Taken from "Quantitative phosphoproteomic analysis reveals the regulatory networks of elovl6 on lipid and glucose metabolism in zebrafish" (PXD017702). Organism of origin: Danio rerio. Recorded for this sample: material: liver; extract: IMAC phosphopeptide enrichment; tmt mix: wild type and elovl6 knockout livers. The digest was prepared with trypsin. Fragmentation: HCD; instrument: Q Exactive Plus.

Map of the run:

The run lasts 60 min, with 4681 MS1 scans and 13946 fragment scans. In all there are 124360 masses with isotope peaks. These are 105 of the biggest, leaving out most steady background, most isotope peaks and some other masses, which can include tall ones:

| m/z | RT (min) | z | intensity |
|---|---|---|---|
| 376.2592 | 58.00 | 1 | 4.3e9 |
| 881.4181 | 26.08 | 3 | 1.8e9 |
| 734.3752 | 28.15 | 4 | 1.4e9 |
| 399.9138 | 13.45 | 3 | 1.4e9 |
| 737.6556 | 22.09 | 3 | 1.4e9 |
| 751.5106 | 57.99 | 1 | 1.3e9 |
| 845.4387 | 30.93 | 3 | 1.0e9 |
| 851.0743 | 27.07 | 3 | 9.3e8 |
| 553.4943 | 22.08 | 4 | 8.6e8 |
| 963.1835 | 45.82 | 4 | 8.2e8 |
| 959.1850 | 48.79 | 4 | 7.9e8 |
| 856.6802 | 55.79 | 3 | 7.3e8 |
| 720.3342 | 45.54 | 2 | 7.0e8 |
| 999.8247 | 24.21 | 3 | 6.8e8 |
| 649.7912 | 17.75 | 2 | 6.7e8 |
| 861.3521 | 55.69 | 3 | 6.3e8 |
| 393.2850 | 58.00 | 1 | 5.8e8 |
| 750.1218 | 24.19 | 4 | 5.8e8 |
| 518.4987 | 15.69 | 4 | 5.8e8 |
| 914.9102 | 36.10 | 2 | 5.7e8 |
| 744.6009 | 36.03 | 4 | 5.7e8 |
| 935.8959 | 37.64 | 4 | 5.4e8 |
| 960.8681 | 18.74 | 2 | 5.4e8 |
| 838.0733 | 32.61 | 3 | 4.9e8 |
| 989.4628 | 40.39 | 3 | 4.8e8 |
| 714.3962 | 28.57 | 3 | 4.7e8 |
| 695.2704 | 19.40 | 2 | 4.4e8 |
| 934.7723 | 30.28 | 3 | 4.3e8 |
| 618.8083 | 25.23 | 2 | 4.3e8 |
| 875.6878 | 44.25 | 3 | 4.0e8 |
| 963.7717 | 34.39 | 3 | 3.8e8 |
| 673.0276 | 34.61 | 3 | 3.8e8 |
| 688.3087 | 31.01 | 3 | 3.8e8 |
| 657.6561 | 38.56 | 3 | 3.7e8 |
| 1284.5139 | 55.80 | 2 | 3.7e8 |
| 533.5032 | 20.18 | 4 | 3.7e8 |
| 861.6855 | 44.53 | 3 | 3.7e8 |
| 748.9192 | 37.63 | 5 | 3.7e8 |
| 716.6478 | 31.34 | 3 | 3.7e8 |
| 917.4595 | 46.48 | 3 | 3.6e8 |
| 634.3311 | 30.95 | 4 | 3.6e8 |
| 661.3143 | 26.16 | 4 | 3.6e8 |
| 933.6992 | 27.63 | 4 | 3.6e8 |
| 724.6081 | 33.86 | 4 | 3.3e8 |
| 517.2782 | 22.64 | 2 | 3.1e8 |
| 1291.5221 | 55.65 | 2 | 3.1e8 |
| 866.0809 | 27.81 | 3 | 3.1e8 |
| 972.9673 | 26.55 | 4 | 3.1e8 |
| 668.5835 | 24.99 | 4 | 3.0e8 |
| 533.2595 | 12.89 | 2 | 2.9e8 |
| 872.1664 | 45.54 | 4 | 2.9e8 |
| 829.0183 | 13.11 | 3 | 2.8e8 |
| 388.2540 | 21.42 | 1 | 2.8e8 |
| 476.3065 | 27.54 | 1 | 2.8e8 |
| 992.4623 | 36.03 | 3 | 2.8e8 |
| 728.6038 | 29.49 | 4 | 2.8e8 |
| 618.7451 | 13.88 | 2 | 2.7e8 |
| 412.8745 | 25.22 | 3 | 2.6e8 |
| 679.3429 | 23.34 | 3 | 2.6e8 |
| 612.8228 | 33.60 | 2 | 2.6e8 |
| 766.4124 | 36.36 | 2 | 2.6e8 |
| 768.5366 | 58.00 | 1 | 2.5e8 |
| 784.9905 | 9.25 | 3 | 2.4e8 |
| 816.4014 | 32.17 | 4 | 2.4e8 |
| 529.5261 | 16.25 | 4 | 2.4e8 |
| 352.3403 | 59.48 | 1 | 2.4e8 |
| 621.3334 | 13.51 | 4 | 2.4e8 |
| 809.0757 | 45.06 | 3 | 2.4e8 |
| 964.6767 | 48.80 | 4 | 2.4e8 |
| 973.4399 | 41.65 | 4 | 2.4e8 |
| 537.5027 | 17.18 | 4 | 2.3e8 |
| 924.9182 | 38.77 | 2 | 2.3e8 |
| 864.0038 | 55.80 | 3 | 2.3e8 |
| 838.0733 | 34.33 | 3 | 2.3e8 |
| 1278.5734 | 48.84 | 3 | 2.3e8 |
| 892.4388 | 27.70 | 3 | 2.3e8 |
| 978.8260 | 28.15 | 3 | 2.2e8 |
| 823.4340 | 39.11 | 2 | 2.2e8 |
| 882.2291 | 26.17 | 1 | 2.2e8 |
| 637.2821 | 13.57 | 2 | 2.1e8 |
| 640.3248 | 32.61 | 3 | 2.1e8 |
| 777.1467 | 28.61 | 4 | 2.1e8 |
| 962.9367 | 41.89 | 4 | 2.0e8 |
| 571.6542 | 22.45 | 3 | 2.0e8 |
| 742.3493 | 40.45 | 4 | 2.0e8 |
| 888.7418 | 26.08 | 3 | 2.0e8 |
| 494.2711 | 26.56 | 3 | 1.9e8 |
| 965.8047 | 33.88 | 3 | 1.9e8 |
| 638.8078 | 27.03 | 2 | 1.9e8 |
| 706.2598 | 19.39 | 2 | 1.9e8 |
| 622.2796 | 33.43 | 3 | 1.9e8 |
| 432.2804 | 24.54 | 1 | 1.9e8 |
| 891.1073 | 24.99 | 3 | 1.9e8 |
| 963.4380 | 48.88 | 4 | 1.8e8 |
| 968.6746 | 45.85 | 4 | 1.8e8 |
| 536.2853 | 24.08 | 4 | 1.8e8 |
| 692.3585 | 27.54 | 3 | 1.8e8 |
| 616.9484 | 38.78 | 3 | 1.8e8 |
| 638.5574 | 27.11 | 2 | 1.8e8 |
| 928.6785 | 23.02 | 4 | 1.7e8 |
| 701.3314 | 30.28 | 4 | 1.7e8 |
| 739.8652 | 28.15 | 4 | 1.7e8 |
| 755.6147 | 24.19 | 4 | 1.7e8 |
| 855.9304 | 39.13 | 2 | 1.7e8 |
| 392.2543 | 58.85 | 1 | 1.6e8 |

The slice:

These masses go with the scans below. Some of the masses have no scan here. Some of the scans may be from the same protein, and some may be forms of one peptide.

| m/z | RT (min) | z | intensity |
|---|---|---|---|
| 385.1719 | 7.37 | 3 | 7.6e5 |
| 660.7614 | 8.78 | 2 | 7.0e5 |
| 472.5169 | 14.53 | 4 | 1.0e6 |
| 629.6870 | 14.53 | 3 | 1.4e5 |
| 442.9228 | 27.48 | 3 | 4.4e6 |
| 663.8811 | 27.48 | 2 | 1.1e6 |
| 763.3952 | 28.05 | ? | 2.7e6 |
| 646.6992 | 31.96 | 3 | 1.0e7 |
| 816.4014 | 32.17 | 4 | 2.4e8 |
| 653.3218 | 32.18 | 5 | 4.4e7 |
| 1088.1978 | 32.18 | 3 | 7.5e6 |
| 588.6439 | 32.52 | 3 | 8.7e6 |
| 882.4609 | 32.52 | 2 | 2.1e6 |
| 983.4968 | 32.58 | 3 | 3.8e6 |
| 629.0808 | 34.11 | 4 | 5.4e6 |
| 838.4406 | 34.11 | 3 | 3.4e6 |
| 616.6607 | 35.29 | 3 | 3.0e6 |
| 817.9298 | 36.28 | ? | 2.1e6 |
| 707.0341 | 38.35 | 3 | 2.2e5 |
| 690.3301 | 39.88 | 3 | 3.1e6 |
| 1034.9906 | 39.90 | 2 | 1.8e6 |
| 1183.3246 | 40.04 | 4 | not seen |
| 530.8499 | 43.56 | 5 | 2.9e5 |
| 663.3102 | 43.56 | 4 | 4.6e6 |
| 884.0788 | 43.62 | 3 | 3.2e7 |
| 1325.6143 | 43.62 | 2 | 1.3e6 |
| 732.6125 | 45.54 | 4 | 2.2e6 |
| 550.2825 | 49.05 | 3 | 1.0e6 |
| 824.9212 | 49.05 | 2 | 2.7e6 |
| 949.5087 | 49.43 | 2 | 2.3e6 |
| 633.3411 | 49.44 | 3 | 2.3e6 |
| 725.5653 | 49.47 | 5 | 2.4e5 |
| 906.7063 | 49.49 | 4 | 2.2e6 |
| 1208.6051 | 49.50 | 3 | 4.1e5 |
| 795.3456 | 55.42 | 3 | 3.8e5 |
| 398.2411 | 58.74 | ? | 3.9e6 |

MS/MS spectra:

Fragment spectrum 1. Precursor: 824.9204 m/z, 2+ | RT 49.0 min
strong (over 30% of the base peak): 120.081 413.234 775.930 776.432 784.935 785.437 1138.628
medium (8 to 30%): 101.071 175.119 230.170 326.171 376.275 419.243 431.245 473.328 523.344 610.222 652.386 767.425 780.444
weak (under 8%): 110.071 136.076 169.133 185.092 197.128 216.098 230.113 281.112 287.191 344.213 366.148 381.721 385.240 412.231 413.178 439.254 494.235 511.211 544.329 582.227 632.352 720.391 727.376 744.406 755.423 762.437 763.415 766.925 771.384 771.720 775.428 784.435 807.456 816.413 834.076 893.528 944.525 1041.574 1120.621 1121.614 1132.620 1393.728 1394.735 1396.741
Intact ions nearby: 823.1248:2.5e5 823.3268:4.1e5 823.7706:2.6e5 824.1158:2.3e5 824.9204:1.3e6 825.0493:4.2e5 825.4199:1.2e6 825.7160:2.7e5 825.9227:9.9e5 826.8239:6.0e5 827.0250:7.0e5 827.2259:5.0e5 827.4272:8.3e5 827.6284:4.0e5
Candidates:
  (tmt)-GGS(ph)PPSLPLDLMR 0.99
Protein: Zinc finger homeobox protein 3 (zfhx4, F6NXU9)
Peak identities:
- 175.119: y(1)
- 230.170: tag ion
- 287.191: b(1)
- 326.171: internal-PLD
- 344.213: b(2)
- 413.234: b(3)-H3PO4
- 419.243: y(3)
- 439.254: internal-LPLD
- 511.211: b(3)
- 727.376: y(6)-NH3
- 744.406: y(6)
- 775.930: prec-H3PO4^2
- 776.432: prec-H3PO4^2 iso1
- 807.456: b(7)-H3PO4
- 816.413: prec-NH3^2
- 944.525: y(8)
- 1041.574: y(9)
- 1120.621: y(10)-H2O
- 1132.620: b(10)-H3PO4
- 1138.628: y(10)

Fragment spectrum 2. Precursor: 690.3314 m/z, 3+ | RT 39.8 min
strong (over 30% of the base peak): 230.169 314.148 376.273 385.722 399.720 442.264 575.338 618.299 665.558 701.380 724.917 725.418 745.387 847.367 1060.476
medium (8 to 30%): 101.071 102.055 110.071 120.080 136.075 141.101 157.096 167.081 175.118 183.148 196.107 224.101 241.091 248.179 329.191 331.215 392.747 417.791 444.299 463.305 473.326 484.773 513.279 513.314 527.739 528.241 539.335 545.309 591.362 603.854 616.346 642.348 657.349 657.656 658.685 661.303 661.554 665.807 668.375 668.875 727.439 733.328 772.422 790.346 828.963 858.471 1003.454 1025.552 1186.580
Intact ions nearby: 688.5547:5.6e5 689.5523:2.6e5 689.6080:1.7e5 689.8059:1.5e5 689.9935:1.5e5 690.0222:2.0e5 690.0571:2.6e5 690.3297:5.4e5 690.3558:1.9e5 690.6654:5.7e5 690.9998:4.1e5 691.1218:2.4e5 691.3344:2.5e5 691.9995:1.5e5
Candidates:
  (tmt)-TIMGS(ph)PIGGVGGDGGPTMR 0.99
Protein: B-cell CLL/lymphoma 9-like protein isoform X1 (bcl9l, A0AA53ECJ4)
Peak identities:
- 175.118: y(1)
- 230.169: tag ion
- 331.215: b(1)
- 444.299: b(2)
- 575.338: b(3)
- 618.299: y(6)
- 701.380: b(5)-H3PO4
- 733.328: y(7)
- 790.346: y(8)
- 847.367: y(9)
- 1003.454: y(11)
- 1025.552: b(9)-H3PO4
- 1060.476: y(12)

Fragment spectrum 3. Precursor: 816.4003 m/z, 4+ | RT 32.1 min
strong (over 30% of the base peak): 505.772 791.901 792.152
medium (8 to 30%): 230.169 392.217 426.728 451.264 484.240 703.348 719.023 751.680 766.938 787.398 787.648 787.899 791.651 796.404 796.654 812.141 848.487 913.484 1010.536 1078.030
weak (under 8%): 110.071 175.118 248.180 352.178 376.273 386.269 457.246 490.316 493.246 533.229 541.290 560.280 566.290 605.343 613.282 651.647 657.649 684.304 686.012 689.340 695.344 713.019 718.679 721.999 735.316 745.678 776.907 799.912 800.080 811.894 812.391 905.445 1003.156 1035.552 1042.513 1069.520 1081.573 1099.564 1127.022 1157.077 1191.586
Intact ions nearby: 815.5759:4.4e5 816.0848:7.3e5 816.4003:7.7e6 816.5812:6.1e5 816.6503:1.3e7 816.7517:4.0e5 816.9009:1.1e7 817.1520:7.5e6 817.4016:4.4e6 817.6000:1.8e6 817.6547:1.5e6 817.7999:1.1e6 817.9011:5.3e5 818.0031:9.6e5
Candidates:
  (tmt)-RPNADS(ph)DEEEDK(tmt)GSIAPPIHDIYR 0.99
Protein: Cleavage stimulation factor subunit 3 (cstf3, F1QIB2)
Peak identities:
- 110.071: imm. H
- 175.118: y(1)
- 230.169: tag ion
- 352.178: y(5)^2
- 386.269: b(1)
- 392.217: b(5)^2
- 426.728: b(6)-H3PO4^2
- 451.264: y(3)
- 457.246: y(7)^2
- 484.240: b(7)-H3PO4^2
- 505.772: y(8)^2
- 533.229: b(7)^2
- 541.290: y(9)^2
- 560.280: internal-PPIHD
- 566.290: y(4)
- 613.282: b(9)-H3PO4^2
- 703.348: y(5)
- 735.316: b(11)-H3PO4^2
- 751.680: b(16)^3
- 791.901: prec-H3PO4^4
- 792.152: prec-H3PO4^4 iso1
- 811.894: prec-H2O^4
- 812.141: prec-NH3^4
- 812.391: prec-NH3^4 iso1
- 848.487: y(13)^2
- 913.484: y(7)
- 1010.536: y(8)
- 1042.513: b(15)-H3PO4^2
- 1078.030: b(16)-H3PO4^2
- 1081.573: y(9)
- 1099.564: y(17)^2
- 1127.022: b(16)^2
- 1157.077: y(18)^2
- 1191.586: y(19)-H3PO4^2

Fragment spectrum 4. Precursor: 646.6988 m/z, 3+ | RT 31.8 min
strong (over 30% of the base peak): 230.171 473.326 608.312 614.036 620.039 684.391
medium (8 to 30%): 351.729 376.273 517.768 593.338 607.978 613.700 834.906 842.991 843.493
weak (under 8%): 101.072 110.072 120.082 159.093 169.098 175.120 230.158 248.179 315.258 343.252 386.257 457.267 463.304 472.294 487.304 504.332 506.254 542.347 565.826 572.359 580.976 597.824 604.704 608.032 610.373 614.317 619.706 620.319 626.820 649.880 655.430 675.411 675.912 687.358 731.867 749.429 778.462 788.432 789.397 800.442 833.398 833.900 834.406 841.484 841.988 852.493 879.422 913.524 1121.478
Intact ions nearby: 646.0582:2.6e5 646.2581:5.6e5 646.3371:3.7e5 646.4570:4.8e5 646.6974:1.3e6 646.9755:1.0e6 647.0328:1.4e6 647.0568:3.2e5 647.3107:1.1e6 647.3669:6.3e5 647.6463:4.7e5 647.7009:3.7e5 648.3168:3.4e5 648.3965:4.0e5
Candidates:
  (tmt)-IETQSIQRLS(ph)PK(tmt) 0.99
Protein: Protein TASOR 2 isoform X1 (tasor2, A0A1L1QZC7)
Peak identities:
- 230.171: tag ion
- 315.258: a(1)
- 343.252: b(1)
- 376.273: y(1)
- 472.294: b(2)
- 473.326: y(2)
- 542.347: y(3)-H3PO4
- 593.338: b(8)^2
- 614.036: prec-H3PO4^3
- 649.880: b(9)^2
- 655.430: y(4)-H3PO4
- 684.391: b(10)-H3PO4^2
- 749.429: y(11)-H3PO4^2
- 788.432: b(5)

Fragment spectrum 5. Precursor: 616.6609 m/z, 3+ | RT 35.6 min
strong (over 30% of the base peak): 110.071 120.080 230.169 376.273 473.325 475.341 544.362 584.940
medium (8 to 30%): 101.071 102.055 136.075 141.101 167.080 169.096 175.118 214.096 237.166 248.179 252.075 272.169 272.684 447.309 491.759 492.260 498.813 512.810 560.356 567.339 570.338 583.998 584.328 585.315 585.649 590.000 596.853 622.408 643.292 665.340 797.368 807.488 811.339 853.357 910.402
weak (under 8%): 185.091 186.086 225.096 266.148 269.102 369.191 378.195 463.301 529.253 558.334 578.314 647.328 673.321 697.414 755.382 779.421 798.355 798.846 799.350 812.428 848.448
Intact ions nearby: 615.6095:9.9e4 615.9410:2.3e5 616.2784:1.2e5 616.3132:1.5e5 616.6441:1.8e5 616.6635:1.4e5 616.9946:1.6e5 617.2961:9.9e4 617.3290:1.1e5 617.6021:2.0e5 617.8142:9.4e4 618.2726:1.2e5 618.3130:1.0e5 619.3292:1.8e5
Candidates:
  (tmt)-GS(ph)LDEVLQSHPK(tmt) 0.70
  none of these 0.30
Protein: Testis-expressed protein 2 isoform X1 (tex2, A0AC58IZU5), if the peptide is right
Peak identities:
- 101.071: imm. Q
- 102.055: imm. E
- 110.071: imm. H
- 230.169: tag ion
- 237.166: y(2)^2
- 376.273: y(1)
- 473.325: y(2)
- 583.998: prec-H3PO4^3
- 584.328: prec-H3PO4^3 iso1
- 697.414: y(4)
- 811.339: b(5)
- 812.428: b(6)-H3PO4
- 910.402: b(6)

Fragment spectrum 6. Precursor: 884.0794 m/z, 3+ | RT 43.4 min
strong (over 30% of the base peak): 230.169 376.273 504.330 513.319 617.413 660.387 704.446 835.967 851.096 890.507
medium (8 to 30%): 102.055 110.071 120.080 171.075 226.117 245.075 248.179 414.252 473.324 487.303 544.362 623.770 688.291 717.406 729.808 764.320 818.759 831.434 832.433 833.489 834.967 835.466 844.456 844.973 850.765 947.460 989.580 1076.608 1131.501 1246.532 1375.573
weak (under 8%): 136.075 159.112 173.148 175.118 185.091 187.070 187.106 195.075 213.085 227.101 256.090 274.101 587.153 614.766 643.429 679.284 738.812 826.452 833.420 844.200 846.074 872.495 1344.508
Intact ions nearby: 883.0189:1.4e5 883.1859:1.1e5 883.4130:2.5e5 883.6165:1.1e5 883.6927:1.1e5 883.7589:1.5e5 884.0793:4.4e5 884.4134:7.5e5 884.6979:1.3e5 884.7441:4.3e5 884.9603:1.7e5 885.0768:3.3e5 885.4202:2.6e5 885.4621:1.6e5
Candidates:
  (tmt)-PSVFGDDS(ph)DDETSVGESLQK(tmt) 0.99
Protein: Nuclear speckle splicing regulatory protein 1 (nsrp1, Q568R1)
Peak identities:
- 102.055: imm. E
- 120.080: imm. F
- 159.112: internal-SV-CO
- 187.070: internal-GE
- 187.106: internal-SV
- 230.169: tag ion
- 245.075: internal-DE
- 256.090: internal-GES-H2O
- 274.101: internal-GES
- 376.273: y(1)
- 414.252: b(2)
- 487.303: y(2)-NH3
- 504.330: y(2)
- 513.319: b(3)
- 617.413: y(3)
- 660.387: b(4)
- 704.446: y(4)
- 717.406: b(5)
- 832.433: b(6)
- 833.489: y(5)
- 872.495: y(6)-H2O
- 890.507: y(6)
- 947.460: b(7)
- 989.580: y(7)
- 1076.608: y(8)
- 1131.501: b(9)-H3PO4
- 1246.532: b(10)-H3PO4
- 1344.508: b(10)
- 1375.573: b(11)-H3PO4

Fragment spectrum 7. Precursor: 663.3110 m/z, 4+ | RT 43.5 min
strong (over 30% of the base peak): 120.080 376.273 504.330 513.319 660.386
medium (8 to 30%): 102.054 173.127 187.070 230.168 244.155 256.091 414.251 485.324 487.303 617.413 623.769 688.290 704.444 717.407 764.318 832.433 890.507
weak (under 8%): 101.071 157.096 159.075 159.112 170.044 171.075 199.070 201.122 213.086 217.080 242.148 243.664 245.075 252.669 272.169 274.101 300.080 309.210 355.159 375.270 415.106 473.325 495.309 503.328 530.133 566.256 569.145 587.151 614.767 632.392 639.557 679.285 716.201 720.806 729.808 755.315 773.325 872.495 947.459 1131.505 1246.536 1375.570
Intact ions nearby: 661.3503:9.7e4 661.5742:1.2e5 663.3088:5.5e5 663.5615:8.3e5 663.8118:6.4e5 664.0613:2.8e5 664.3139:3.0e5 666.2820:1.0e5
Same neutral mass as scan 6, in a different charge state and at about the same time. Shared peaks include that scan's b(5), b(6), b(7), y(1), y(2), y(3), y(4) and y(6).
Candidates:
  (tmt)-PSVFGDDS(ph)DDETSVGESLQK(tmt) 0.99
Protein: Nuclear speckle splicing regulatory protein 1 (nsrp1, Q568R1)
Peak identities:
- 101.071: imm. Q
- 102.054: imm. E
- 120.080: imm. F
- 157.096: internal-VG
- 159.075: internal-GE-CO
- 173.127: internal-SL-CO
- 187.070: internal-GE
- 199.070: internal-ES-H2O
- 201.122: internal-SL
- 217.080: internal-ES
- 230.168: tag ion
- 242.148: internal-LQ
- 244.155: y(2)-NH3^2
- 245.075: internal-DE
- 252.669: y(2)^2
- 256.091: internal-GES-H2O
- 274.101: internal-GES
- 309.210: y(3)^2
- 376.273: y(1)
- 414.251: b(2)
- 485.324: a(3)
- 487.303: y(2)-NH3
- 495.309: b(3)-H2O
- 504.330: y(2)
- 513.319: b(3)
- 617.413: y(3)
- 632.392: a(4)
- 660.386: b(4)
- 704.444: y(4)
- 717.407: b(5)
- 832.433: b(6)
- 872.495: y(6)-H2O
- 890.507: y(6)
- 947.459: b(7)
- 1131.505: b(9)-H3PO4
- 1246.536: b(10)-H3PO4
- 1375.570: b(11)-H3PO4

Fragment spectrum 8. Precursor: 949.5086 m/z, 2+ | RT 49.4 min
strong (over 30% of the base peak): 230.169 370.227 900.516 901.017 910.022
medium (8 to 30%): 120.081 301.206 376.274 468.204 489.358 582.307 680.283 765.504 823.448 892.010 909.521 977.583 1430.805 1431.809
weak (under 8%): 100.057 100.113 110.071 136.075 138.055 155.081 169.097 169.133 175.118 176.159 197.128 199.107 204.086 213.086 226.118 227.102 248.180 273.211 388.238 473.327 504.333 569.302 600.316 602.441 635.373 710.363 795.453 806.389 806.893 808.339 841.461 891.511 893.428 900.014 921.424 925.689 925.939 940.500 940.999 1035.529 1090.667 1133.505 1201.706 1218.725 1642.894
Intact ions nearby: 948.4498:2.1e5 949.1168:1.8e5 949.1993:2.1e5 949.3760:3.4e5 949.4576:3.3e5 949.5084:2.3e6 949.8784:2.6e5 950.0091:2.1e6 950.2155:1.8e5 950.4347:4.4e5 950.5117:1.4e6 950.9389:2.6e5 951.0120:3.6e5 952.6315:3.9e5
Candidates:
  (tmt)-AS(ph)PDQLPDYLLK(tmt) 0.99
Protein: RNA polymerase II elongation factor ELL2 (LOC565819, F1RAF7)
Peak identities:
- 136.075: imm. Y
- 213.086: internal-PD
- 230.169: tag ion
- 273.211: a(1)
- 301.206: b(1)
- 370.227: b(2)-H3PO4
- 376.274: y(1)
- 468.204: b(2)
- 489.358: y(2)
- 582.307: b(4)-H3PO4
- 602.441: y(3)
- 680.283: b(4)
- 710.363: b(5)-H3PO4
- 765.504: y(4)
- 808.339: b(5)
- 823.448: b(6)-H3PO4
- 893.428: a(6)
- 900.516: prec-H3PO4^2
- 901.017: prec-H3PO4^2 iso1
- 921.424: b(6)
- 940.500: prec-H2O^2
- 940.999: prec-NH3^2
- 977.583: y(6)
- 1035.529: b(8)-H3PO4
- 1090.667: y(7)
- 1133.505: b(8)
- 1201.706: y(8)-NH3
- 1218.725: y(8)
- 1430.805: y(10)
- 1431.809: y(10) iso1

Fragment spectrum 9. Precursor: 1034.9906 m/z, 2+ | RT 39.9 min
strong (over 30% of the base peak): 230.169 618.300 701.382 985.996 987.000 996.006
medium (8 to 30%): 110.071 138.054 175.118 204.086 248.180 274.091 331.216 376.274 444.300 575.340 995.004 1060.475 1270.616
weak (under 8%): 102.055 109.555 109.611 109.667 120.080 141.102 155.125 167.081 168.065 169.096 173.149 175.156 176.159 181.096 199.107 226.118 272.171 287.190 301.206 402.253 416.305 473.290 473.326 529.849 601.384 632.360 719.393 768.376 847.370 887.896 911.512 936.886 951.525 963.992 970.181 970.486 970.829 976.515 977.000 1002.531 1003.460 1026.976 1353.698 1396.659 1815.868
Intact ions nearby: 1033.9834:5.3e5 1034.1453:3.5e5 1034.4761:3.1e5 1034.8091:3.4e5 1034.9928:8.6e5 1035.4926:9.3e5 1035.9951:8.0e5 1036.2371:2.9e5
The same neutral mass as scan 2, at another charge and at about the same time. The peaks in common include that scan's b(1), b(2), b(3), y(1), y(6), y(9), y(11) and y(12).
Candidates:
  (tmt)-TIMGS(ph)PIGGVGGDGGPTMR 0.99
Protein: B-cell CLL/lymphoma 9-like protein isoform X1 (bcl9l, A0AA53ECJ4)
Peak identities:
- 175.118: y(1)
- 230.169: tag ion
- 331.216: b(1)
- 416.305: a(2)
- 444.300: b(2)
- 575.340: b(3)
- 618.300: y(6)
- 632.360: b(4)
- 701.382: b(5)-H3PO4
- 847.370: y(9)
- 911.512: b(7)-H3PO4
- 985.996: prec-H3PO4^2
- 1003.460: y(11)
- 1060.475: y(12)
- 1270.616: y(14)
- 1353.698: b(13)-H3PO4
- 1396.659: y(16)-H3PO4

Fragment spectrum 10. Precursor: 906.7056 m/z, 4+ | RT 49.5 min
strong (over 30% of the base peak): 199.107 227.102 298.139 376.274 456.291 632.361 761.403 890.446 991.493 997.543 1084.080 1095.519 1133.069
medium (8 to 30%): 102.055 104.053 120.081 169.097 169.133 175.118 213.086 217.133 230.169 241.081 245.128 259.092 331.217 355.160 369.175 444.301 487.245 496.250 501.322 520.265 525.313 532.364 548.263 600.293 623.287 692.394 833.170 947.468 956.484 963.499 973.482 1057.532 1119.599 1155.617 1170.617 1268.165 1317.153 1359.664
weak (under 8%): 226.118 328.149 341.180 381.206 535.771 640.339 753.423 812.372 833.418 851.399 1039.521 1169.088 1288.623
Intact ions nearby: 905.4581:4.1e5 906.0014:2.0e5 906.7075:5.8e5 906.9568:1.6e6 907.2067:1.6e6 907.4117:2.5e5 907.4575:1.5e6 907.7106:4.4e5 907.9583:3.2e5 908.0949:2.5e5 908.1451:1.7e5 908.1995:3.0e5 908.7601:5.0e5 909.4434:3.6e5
Candidates:
  (tmt)-TLGMEETPEAAPEQEK(tmt)DTIPFLDS(ph)PAIR 0.99
Protein: Formin-binding protein 4 (fnbp4, F1QGN0)
Peak identities:
- 102.055: imm. E
- 104.053: imm. M
- 120.081: imm. F
- 169.097: internal-AP
- 175.118: y(1)
- 199.107: internal-TP
- 217.133: internal-PF-CO
- 227.102: internal-PE
- 230.169: tag ion
- 241.081: internal-EE-H2O
- 245.128: internal-PF
- 259.092: internal-EE
- 298.139: internal-PEA
- 328.149: internal-ETP
- 331.217: b(1)
- 355.160: internal-PEQ
- 369.175: internal-PEAA
- 444.301: b(2)
- 456.291: y(4)
- 501.322: b(3)
- 525.313: y(5)-H3PO4
- 548.263: y(9)^2
- 623.287: y(5)
- 632.361: b(4)
- 640.339: y(6)-H3PO4
- 753.423: y(7)-H3PO4
- 761.403: b(5)
- 851.399: y(7)
- 890.446: b(6)
- 956.484: internal-PEQEK(tmt)D
- 963.499: a(7)
- 973.482: b(7)-H2O
- 991.493: b(7)
- 997.543: y(9)-H3PO4
- 1084.080: y(17)-H3PO4^2
- 1095.519: y(9)
- 1119.599: y(18)-H3PO4^2
- 1133.069: y(17)^2
- 1268.165: y(21)-H3PO4^2
- 1288.623: b(10)
- 1317.153: y(21)^2
- 1359.664: b(11)

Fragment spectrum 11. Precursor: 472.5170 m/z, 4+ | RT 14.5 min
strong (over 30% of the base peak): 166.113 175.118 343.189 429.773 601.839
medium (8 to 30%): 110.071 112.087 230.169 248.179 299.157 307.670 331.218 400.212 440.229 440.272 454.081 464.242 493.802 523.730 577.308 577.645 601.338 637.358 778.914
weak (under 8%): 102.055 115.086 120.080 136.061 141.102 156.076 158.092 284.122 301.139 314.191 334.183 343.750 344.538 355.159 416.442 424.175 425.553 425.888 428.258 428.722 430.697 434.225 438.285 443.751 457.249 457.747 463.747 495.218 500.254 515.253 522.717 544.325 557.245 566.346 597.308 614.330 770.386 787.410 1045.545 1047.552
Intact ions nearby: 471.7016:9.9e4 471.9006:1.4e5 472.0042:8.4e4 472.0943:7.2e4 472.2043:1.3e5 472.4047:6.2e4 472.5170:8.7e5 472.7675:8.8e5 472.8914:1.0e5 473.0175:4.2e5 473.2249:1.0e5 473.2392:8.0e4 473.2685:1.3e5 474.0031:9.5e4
Candidates:
  (tmt)-VK(tmt)GDQTDAPADRR 0.99
Protein: Golgin subfamily A member 2 isoform X3 (golga2, A0A8M3AZ71)
Peak identities:
- 112.087: imm. R-NH3
- 158.092: y(1)-NH3
- 166.113: y(2)^2
- 175.118: y(1)
- 230.169: tag ion
- 284.122: internal-DAP
- 299.157: y(5)-NH3^2
- 307.670: y(5)^2
- 314.191: y(2)-NH3
- 331.218: y(2)
- 334.183: y(6)-H2O^2
- 343.189: y(6)^2
- 343.750: b(2)^2
- 355.159: internal-DAPA
- 429.773: b(4)^2
- 493.802: b(5)^2
- 500.254: y(4)-NH3
- 515.253: y(9)^2
- 544.325: b(6)^2
- 597.308: y(5)-NH3
- 601.839: b(7)^2
- 614.330: y(5)
- 637.358: b(8)^2
- 778.914: b(11)^2

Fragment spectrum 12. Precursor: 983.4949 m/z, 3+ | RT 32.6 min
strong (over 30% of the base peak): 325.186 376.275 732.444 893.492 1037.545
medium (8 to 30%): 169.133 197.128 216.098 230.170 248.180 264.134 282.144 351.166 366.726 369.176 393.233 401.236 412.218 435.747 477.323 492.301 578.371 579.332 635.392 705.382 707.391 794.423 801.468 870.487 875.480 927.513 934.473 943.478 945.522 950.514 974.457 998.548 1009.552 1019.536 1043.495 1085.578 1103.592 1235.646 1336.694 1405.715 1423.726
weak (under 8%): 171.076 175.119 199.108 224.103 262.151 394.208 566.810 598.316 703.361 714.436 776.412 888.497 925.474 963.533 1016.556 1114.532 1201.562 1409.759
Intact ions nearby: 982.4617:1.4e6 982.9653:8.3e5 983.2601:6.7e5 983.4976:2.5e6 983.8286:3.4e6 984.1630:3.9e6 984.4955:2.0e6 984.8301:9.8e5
Candidates:
  (tmt)-YVSQSVGSPTTSPVQSAGSS(ph)PGTTK(tmt) 0.99
Protein: Testis-expressed protein 2 isoform X1 (tex2, A0AC58IZU5)
Peak identities:
- 169.133: internal-PV-CO
- 197.128: internal-PV
- 199.108: internal-PT
- 216.098: internal-SQ
- 230.170: tag ion
- 325.186: internal-PVQ
- 366.726: y(5)^2
- 376.275: y(1)
- 393.233: b(1)
- 401.236: y(6)-H3PO4^2
- 412.218: internal-SPVQ
- 477.323: y(2)
- 492.301: b(2)
- 578.371: y(3)
- 579.332: b(3)
- 635.392: y(4)
- 707.391: b(4)
- 714.436: y(5)-H2O
- 732.444: y(5)
- 776.412: b(5)-H2O
- 794.423: b(5)
- 801.468: y(6)-H3PO4
- 875.480: b(6)-H2O
- 888.497: y(7)-H3PO4
- 893.492: b(6)
- 945.522: y(8)-H3PO4
- 950.514: b(7)
- 1009.552: a(8)
- 1016.556: y(9)-H3PO4
- 1019.536: b(8)-H2O
- 1037.545: b(8)
- 1043.495: y(8)
- 1103.592: y(10)-H3PO4
- 1114.532: y(9)
- 1201.562: y(10)
- 1235.646: b(10)
- 1336.694: b(11)
- 1405.715: b(12)-H2O
- 1423.726: b(12)

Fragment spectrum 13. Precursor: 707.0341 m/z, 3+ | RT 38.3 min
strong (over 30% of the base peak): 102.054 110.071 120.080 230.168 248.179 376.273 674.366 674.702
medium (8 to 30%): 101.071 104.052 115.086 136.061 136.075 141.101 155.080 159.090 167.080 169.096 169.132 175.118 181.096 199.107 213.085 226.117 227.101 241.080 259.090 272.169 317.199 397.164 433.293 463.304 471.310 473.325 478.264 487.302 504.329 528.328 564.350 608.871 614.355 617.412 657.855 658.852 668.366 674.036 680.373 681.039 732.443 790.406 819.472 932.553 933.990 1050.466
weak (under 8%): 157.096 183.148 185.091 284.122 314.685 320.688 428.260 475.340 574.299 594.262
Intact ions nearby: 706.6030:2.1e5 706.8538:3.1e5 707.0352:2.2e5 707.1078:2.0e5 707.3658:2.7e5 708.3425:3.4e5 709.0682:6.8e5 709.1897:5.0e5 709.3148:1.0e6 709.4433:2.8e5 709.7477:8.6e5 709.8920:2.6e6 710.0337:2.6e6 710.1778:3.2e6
Candidates:
  (tmt)-S(ph)PDALQEHLSDLQK(tmt) 0.99
Protein: Zinc finger homeobox protein 3 (zfhx4, F6NXU9)
Peak identities:
- 101.071: imm. Q
- 102.054: imm. E
- 110.071: imm. H
- 230.168: tag ion
- 284.122: internal-PDA
- 376.273: y(1)
- 397.164: b(1)
- 487.302: y(2)-NH3
- 504.329: y(2)
- 594.262: b(8)^2
- 617.412: y(3)
- 674.366: prec-H3PO4^3
- 674.702: prec-H3PO4^3 iso1
- 732.443: y(4)
- 819.472: y(5)
- 932.553: y(6)
- 1050.466: b(7)

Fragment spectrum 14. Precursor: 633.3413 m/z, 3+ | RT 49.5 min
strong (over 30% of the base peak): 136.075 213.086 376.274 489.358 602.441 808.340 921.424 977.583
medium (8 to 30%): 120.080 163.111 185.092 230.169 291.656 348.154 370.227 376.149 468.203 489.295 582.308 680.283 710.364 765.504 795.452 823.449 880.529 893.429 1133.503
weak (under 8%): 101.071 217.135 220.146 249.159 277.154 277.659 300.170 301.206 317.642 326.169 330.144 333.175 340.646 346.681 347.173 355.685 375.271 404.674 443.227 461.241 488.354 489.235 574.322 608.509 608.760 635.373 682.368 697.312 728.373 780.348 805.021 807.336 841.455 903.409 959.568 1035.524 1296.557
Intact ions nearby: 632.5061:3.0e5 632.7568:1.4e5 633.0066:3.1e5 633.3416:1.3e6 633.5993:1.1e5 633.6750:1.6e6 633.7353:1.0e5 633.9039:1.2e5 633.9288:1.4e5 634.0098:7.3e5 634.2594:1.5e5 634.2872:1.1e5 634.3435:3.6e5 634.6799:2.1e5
Same neutral mass as scan 8, at another charge and at about the same time. Shared peaks include scan 8's b(5), b(6), b(8), y(1), y(2), y(3), y(4) and y(6).
Candidates:
  (tmt)-AS(ph)PDQLPDYLLK(tmt) 0.99
Protein: RNA polymerase II elongation factor ELL2 (LOC565819, F1RAF7)
Peak identities:
- 101.071: imm. Q
- 136.075: imm. Y
- 185.092: internal-PD-CO
- 213.086: internal-PD
- 230.169: tag ion
- 249.159: internal-YL-CO
- 277.154: internal-YL
- 301.206: b(1)
- 326.169: internal-LPD
- 370.227: b(2)-H3PO4
- 376.149: internal-PDY
- 376.274: y(1)
- 468.203: b(2)
- 489.235: internal-LPDY
- 489.295: y(6)^2
- 489.358: y(2)
- 582.308: b(4)-H3PO4
- 602.441: y(3)
- 680.283: b(4)
- 710.364: b(5)-H3PO4
- 765.504: y(4)
- 780.348: a(5)
- 808.340: b(5)
- 823.449: b(6)-H3PO4
- 880.529: y(5)
- 893.429: a(6)
- 903.409: b(6)-H2O
- 921.424: b(6)
- 959.568: y(6)-H2O
- 977.583: y(6)
- 1035.524: b(8)-H3PO4
- 1133.503: b(8)
- 1296.557: b(9)

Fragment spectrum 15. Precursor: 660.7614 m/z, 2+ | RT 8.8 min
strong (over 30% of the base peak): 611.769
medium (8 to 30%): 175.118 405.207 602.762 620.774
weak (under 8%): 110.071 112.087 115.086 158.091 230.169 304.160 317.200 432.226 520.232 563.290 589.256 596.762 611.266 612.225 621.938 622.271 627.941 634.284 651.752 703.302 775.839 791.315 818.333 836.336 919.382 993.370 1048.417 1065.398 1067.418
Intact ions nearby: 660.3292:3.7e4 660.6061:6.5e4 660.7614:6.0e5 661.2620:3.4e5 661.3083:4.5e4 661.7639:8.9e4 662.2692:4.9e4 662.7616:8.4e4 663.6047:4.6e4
Candidates:
  (tmt)-SDSDS(ph)DTER 0.98
Protein: Dedicator of cytokinesis protein 7 isoform X1 (dock6, A0AB32TJM6)
Peak identities:
- 112.087: imm. R-NH3
- 158.091: y(1)-NH3
- 175.118: y(1)
- 230.169: tag ion
- 304.160: y(2)
- 317.200: b(1)
- 405.207: y(3)
- 432.226: b(2)
- 520.232: y(4)
- 589.256: y(5)-H3PO4
- 611.769: prec-H3PO4^2
- 634.284: b(4)
- 651.752: prec-H2O^2
- 703.302: b(5)-H3PO4
- 791.315: y(7)-H3PO4
- 818.333: b(6)-H3PO4
- 919.382: b(7)-H3PO4
- 1048.417: b(8)-H3PO4

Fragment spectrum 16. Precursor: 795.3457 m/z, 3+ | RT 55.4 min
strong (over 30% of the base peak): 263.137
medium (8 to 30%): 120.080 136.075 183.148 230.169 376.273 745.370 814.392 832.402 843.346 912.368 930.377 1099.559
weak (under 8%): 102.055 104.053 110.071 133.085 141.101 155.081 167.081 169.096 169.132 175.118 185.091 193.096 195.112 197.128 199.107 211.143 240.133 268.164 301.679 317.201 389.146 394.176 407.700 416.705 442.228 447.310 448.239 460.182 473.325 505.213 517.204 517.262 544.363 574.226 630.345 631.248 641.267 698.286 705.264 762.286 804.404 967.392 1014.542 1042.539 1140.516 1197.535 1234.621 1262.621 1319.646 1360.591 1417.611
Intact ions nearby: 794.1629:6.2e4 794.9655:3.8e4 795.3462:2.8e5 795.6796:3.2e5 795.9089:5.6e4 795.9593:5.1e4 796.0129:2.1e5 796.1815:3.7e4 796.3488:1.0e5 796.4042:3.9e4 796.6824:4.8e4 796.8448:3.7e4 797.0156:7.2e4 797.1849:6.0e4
Candidates:
  (tmt)-SMS(ph)LDSPLGYGPGSM(ox)ANMPF 0.95
Protein: B-cell CLL/lymphoma 9-like protein isoform X1 (bcl9l, A0AA53ECJ4)
Peak identities:
- 104.053: imm. M
- 120.080: imm. F
- 136.075: imm. Y
- 155.081: internal-GP
- 167.081: internal-SP-H2O
- 183.148: internal-PL-CO
- 185.091: internal-SP
- 211.143: internal-PL
- 230.169: tag ion
- 263.137: y(2)
- 268.164: internal-PLG
- 317.201: b(1)
- 389.146: internal-PGSM(ox)
- 394.176: y(3)
- 448.239: b(2)
- 460.182: internal-PGSM(ox)A
- 517.262: b(3)-H3PO4
- 574.226: internal-PGSM(ox)AN
- 630.345: b(4)-H3PO4
- 745.370: b(5)-H3PO4
- 832.402: b(6)-H3PO4
- 843.346: b(5)
- 912.368: b(6)-H2O
- 930.377: b(6)
- 967.392: y(9)
- 1042.539: b(8)-H3PO4
- 1099.559: b(9)-H3PO4
- 1140.516: b(8)
- 1197.535: b(9)
- 1262.621: b(10)-H3PO4
- 1319.646: b(11)-H3PO4
- 1360.591: b(10)
- 1417.611: b(11)

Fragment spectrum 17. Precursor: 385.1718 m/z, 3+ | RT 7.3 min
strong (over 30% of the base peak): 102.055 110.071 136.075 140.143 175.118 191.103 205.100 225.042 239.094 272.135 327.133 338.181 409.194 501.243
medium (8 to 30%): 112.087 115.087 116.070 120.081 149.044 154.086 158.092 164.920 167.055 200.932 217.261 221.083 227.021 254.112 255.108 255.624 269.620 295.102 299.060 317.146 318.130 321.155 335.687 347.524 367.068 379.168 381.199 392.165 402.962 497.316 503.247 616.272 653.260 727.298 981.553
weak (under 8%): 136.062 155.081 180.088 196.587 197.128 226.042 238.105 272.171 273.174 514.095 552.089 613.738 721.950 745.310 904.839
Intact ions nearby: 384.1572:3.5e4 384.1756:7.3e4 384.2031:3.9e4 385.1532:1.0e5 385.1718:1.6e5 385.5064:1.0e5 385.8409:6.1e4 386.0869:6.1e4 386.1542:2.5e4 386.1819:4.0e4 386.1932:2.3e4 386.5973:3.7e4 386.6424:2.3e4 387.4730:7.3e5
Candidates:
  DRHEDYYR 0.99
Protein: Cleavage and polyadenylation specificity factor subunit 6 (cpsf6, Q6NWC6)
Peak identities:
- 102.055: imm. E
- 110.071: imm. H
- 112.087: imm. R-NH3
- 136.075: imm. Y
- 158.092: y(1)-NH3
- 175.118: y(1)
- 196.587: b(3)-NH3^2
- 205.100: b(3)^2
- 255.108: b(2)-NH3
- 269.620: b(4)^2
- 272.135: b(2)
- 318.130: b(5)-H2O^2
- 321.155: y(2)-NH3
- 327.133: b(5)^2
- 338.181: y(2)
- 379.168: prec-H2O^3
- 381.199: a(3)
- 392.165: b(3)-NH3
- 409.194: b(3)
- 501.243: y(3)
- 616.272: y(4)
- 653.260: b(5)
- 727.298: y(5)-H2O
- 745.310: y(5)

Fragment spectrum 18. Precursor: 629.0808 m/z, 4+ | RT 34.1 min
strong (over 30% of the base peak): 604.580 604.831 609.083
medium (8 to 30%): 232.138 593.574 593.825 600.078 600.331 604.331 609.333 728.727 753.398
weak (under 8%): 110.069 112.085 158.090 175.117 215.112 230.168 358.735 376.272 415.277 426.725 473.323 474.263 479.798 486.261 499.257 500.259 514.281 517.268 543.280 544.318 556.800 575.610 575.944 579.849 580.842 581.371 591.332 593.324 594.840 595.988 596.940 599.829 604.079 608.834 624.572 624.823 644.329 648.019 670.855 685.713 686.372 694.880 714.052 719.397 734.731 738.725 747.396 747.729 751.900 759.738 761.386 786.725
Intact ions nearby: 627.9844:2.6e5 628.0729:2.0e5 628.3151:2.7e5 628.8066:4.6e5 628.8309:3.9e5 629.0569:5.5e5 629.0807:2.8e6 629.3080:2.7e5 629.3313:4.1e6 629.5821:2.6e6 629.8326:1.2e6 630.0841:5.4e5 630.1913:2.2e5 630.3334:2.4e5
Candidates:
  (tmt)-EK(tmt)LEETAENLRTS(ph)LEGR 0.85
  (tmt)-EK(tmt)LEETAENLRT(ph)SLEGR 0.10
Protein: Apolipoprotein Eb (apoeb, O42364)
Peak identities for the leading candidate:
- 112.085: imm. R-NH3
- 158.090: y(1)-NH3
- 175.117: y(1)
- 215.112: y(2)-NH3
- 230.168: tag ion
- 232.138: y(2)
- 358.735: b(2)^2
- 415.277: b(3)^2
- 474.263: y(4)
- 479.798: b(4)^2
- 514.281: y(9)-H3PO4^2
- 543.280: y(5)-H3PO4
- 544.318: b(5)^2
- 591.332: b(11)^3
- 594.840: b(6)^2
- 604.580: prec-H3PO4^4
- 604.831: prec-H3PO4^4 iso1
- 624.572: prec-H2O^4
- 624.823: prec-NH3^4
- 644.329: y(6)-H3PO4
- 686.372: b(8)-NH3^2
- 694.880: b(8)^2
- 751.900: b(9)^2
- 761.386: b(15)^3

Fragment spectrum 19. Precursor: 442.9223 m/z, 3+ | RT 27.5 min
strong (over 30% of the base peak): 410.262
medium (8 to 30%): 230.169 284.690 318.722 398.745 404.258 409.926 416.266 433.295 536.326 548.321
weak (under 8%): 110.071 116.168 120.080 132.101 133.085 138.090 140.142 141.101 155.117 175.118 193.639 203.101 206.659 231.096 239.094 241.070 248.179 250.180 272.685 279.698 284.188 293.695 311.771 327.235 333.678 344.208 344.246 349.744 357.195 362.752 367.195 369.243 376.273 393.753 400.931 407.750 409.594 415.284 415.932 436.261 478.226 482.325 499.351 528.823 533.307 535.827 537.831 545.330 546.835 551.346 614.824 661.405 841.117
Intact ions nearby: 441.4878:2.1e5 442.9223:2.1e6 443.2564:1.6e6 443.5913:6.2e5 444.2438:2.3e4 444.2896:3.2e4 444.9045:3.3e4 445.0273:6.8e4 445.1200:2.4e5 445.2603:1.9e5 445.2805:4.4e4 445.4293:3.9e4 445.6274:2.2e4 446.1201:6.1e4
Candidates:
  (tmt)-RIS(ph)IDGK(tmt) 0.99
Protein: Protein TASOR 2 isoform X1 (tasor2, A0A1L1QZC7)
Peak identities:
- 193.639: b(1)^2
- 230.169: tag ion
- 250.180: b(2)^2
- 284.690: b(3)-H3PO4^2
- 333.678: b(3)^2
- 376.273: y(1)
- 398.745: b(5)-H3PO4^2
- 410.262: prec-H3PO4^3
- 415.284: y(2)-H2O
- 416.266: y(2)-NH3
- 433.295: y(2)
- 482.325: b(2)-NH3
- 499.351: b(2)
- 548.321: y(3)
- 661.405: y(4)

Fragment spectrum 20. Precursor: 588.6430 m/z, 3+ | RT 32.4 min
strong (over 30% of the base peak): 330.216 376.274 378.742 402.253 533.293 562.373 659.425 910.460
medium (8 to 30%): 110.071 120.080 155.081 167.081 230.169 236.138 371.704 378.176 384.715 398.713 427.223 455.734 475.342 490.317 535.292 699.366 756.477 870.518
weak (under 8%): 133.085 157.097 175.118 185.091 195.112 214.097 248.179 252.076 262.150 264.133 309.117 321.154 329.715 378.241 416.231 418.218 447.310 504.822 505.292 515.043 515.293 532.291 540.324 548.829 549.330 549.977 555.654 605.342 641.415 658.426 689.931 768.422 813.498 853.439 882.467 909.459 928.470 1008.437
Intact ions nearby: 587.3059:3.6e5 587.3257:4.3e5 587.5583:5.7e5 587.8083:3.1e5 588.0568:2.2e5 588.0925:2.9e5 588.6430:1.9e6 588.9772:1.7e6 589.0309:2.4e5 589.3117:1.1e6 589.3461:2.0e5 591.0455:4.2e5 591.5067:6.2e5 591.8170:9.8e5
Candidates:
  (tmt)-TAMPS(ph)PGGPPSVK(tmt) 0.99
Protein: B-cell CLL/lymphoma 9-like protein isoform X1 (bcl9l, A0AA53ECJ4)
Peak identities:
- 155.081: internal-PG
- 157.097: internal-PS-CO
- 167.081: internal-PS-H2O
- 185.091: internal-PS
- 195.112: internal-PP
- 230.169: tag ion
- 330.216: y(4)^2
- 376.274: y(1)
- 378.742: y(5)^2
- 402.253: b(2)
- 475.342: y(2)
- 533.293: b(3)
- 562.373: y(3)
- 641.415: y(4)-H2O
- 659.425: y(4)
- 699.366: b(5)-H3PO4
- 756.477: y(5)
- 813.498: y(6)
- 853.439: b(7)-H3PO4
- 870.518: y(7)
- 910.460: b(8)-H3PO4
- 1008.437: b(8)

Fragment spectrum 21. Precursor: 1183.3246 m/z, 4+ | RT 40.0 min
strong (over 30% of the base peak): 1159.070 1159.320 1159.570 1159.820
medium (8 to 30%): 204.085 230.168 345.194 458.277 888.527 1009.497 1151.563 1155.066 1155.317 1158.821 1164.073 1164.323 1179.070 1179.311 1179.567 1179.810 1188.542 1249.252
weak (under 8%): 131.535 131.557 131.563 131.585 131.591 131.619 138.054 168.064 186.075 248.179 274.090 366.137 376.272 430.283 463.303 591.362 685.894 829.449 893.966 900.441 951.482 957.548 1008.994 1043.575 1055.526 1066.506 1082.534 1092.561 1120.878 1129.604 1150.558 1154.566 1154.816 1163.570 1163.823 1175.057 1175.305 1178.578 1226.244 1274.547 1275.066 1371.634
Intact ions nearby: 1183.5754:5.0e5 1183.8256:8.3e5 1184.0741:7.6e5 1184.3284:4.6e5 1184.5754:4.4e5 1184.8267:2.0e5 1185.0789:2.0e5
Candidates:
  (tmt)-DIPSEEIK(tmt)TGEEDDDENGDNLLK(tmt)DSNDS(ph)PSIQSK(tmt) 0.98
Protein: THO complex subunit 1 (thoc1, Q7SYB2)
Peak identities:
- 230.168: tag ion
- 345.194: b(1)
- 376.272: y(1)
- 430.283: a(2)
- 458.277: b(2)
- 463.303: y(2)
- 591.362: y(3)
- 685.894: b(8)^2
- 829.449: b(11)^2
- 888.527: y(6)
- 893.966: b(12)^2
- 900.441: b(6)
- 951.482: b(13)^2
- 957.548: y(7)-H3PO4
- 1008.994: b(14)^2
- 1009.497: b(14)^2 iso1
- 1043.575: y(15)-H3PO4^2
- 1055.526: y(7)
- 1066.506: b(15)^2
- 1092.561: y(15)^2
- 1129.604: y(17)-H3PO4^2
- 1158.821: prec-H3PO4^4
- 1159.070: prec-H3PO4^4 iso1
- 1159.320: prec-H3PO4^4 iso2
- 1159.570: prec-H3PO4^4 iso3
- 1178.578: y(17)^2
- 1179.070: prec-NH3^4
- 1179.311: prec-NH3^4 iso1
- 1179.567: prec-NH3^4 iso2
- 1179.810: prec-NH3^4 iso3
- 1371.634: y(10)

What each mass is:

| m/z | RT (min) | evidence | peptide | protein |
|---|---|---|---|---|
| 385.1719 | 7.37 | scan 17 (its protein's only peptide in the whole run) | DRHEDYYR | cpsf6 (rests on one peptide) |
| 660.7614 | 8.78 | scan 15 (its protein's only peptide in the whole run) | (tmt)-SDSDS(ph)DTER | dock6 (rests on one peptide) |
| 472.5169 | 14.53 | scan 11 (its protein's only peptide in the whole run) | (tmt)-VK(tmt)GDQTDAPADRR | golga2 (rests on one peptide) |
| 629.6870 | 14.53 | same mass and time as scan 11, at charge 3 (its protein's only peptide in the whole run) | (tmt)-VK(tmt)GDQTDAPADRR | golga2 (rests on one peptide) |
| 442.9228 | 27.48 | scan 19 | (tmt)-RIS(ph)IDGK(tmt) | tasor2 |
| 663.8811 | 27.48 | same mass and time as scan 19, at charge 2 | (tmt)-RIS(ph)IDGK(tmt) | tasor2 |
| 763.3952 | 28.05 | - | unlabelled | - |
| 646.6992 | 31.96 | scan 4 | (tmt)-IETQSIQRLS(ph)PK(tmt) | tasor2 |
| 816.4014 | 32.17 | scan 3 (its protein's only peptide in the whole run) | (tmt)-RPNADS(ph)DEEEDK(tmt)GSIAPPIHDIYR | cstf3 (rests on one peptide) |
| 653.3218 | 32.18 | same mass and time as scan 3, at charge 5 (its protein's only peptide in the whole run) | (tmt)-RPNADS(ph)DEEEDK(tmt)GSIAPPIHDIYR | cstf3 (rests on one peptide) |
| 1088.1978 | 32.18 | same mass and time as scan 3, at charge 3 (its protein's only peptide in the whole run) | (tmt)-RPNADS(ph)DEEEDK(tmt)GSIAPPIHDIYR | cstf3 (rests on one peptide) |
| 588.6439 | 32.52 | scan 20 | (tmt)-TAMPS(ph)PGGPPSVK(tmt) | bcl9l |
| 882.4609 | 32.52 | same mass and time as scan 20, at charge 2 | (tmt)-TAMPS(ph)PGGPPSVK(tmt) | bcl9l |
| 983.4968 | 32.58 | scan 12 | (tmt)-YVSQSVGSPTTSPVQSAGSS(ph)PGTTK(tmt) | tex2 |
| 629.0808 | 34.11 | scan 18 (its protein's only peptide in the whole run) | (tmt)-EK(tmt)LEETAENLRTS(ph)LEGR (site uncertain) | apoeb (rests on one peptide) |
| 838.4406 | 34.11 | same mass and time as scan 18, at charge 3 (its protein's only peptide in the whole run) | (tmt)-EK(tmt)LEETAENLRTS(ph)LEGR (site uncertain) | apoeb (rests on one peptide) |
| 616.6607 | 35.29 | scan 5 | (tmt)-GS(ph)LDEVLQSHPK(tmt) (uncertain) | tex2, if the peptide is right |
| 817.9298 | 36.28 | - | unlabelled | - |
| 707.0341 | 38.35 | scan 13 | (tmt)-S(ph)PDALQEHLSDLQK(tmt) | zfhx4 |
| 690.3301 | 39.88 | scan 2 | (tmt)-TIMGS(ph)PIGGVGGDGGPTMR | bcl9l |
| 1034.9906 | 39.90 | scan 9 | (tmt)-TIMGS(ph)PIGGVGGDGGPTMR | bcl9l |
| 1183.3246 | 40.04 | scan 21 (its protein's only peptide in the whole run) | (tmt)-DIPSEEIK(tmt)TGEEDDDENGDNLLK(tmt)DSNDS(ph)PSIQSK(tmt) | thoc1 (rests on one peptide) |
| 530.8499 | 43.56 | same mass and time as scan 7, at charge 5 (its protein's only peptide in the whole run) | (tmt)-PSVFGDDS(ph)DDETSVGESLQK(tmt) | nsrp1 (rests on one peptide) |
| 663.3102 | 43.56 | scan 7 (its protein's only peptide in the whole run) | (tmt)-PSVFGDDS(ph)DDETSVGESLQK(tmt) | nsrp1 (rests on one peptide) |
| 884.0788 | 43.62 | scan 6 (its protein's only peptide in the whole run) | (tmt)-PSVFGDDS(ph)DDETSVGESLQK(tmt) | nsrp1 (rests on one peptide) |
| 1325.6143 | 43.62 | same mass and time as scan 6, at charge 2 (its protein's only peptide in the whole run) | (tmt)-PSVFGDDS(ph)DDETSVGESLQK(tmt) | nsrp1 (rests on one peptide) |
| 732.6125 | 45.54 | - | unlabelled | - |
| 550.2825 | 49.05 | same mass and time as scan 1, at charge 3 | (tmt)-GGS(ph)PPSLPLDLMR | zfhx4 |
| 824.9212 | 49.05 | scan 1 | (tmt)-GGS(ph)PPSLPLDLMR | zfhx4 |
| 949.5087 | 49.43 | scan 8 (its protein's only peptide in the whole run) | (tmt)-AS(ph)PDQLPDYLLK(tmt) | RNA polymerase II elongation factor ELL2 (F1RAF7) (rests on one peptide) |
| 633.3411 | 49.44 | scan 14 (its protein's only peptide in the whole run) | (tmt)-AS(ph)PDQLPDYLLK(tmt) | RNA polymerase II elongation factor ELL2 (F1RAF7) (rests on one peptide) |
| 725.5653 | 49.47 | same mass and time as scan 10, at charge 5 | (tmt)-TLGMEETPEAAPEQEK(tmt)DTIPFLDS(ph)PAIR | fnbp4 |
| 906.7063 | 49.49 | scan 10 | (tmt)-TLGMEETPEAAPEQEK(tmt)DTIPFLDS(ph)PAIR | fnbp4 |
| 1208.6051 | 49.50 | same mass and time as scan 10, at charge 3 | (tmt)-TLGMEETPEAAPEQEK(tmt)DTIPFLDS(ph)PAIR | fnbp4 |
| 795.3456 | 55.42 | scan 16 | (tmt)-SMS(ph)LDSPLGYGPGSM(ox)ANMPF | bcl9l |
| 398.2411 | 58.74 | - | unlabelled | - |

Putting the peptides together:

- Scans 1 and 13: 2 peptides of Zinc finger homeobox protein 3 (zfhx4, F6NXU9). These scans cover residues 555-567 and 1332-1345 of its 3528 residues.
- Scans 2, 9, 16 and 20: 3 peptides of B-cell CLL/lymphoma 9-like protein isoform X1 (bcl9l, A0AA53ECJ4). These scans cover residues 751-769, 1013-1025 and 1512-1531 of its 1531 residues.
- Scans 4 and 19: 2 peptides of Protein TASOR 2 isoform X1 (tasor2, A0A1L1QZC7). These scans cover residues 1147-1153 and 2186-2197 of its 3025 residues.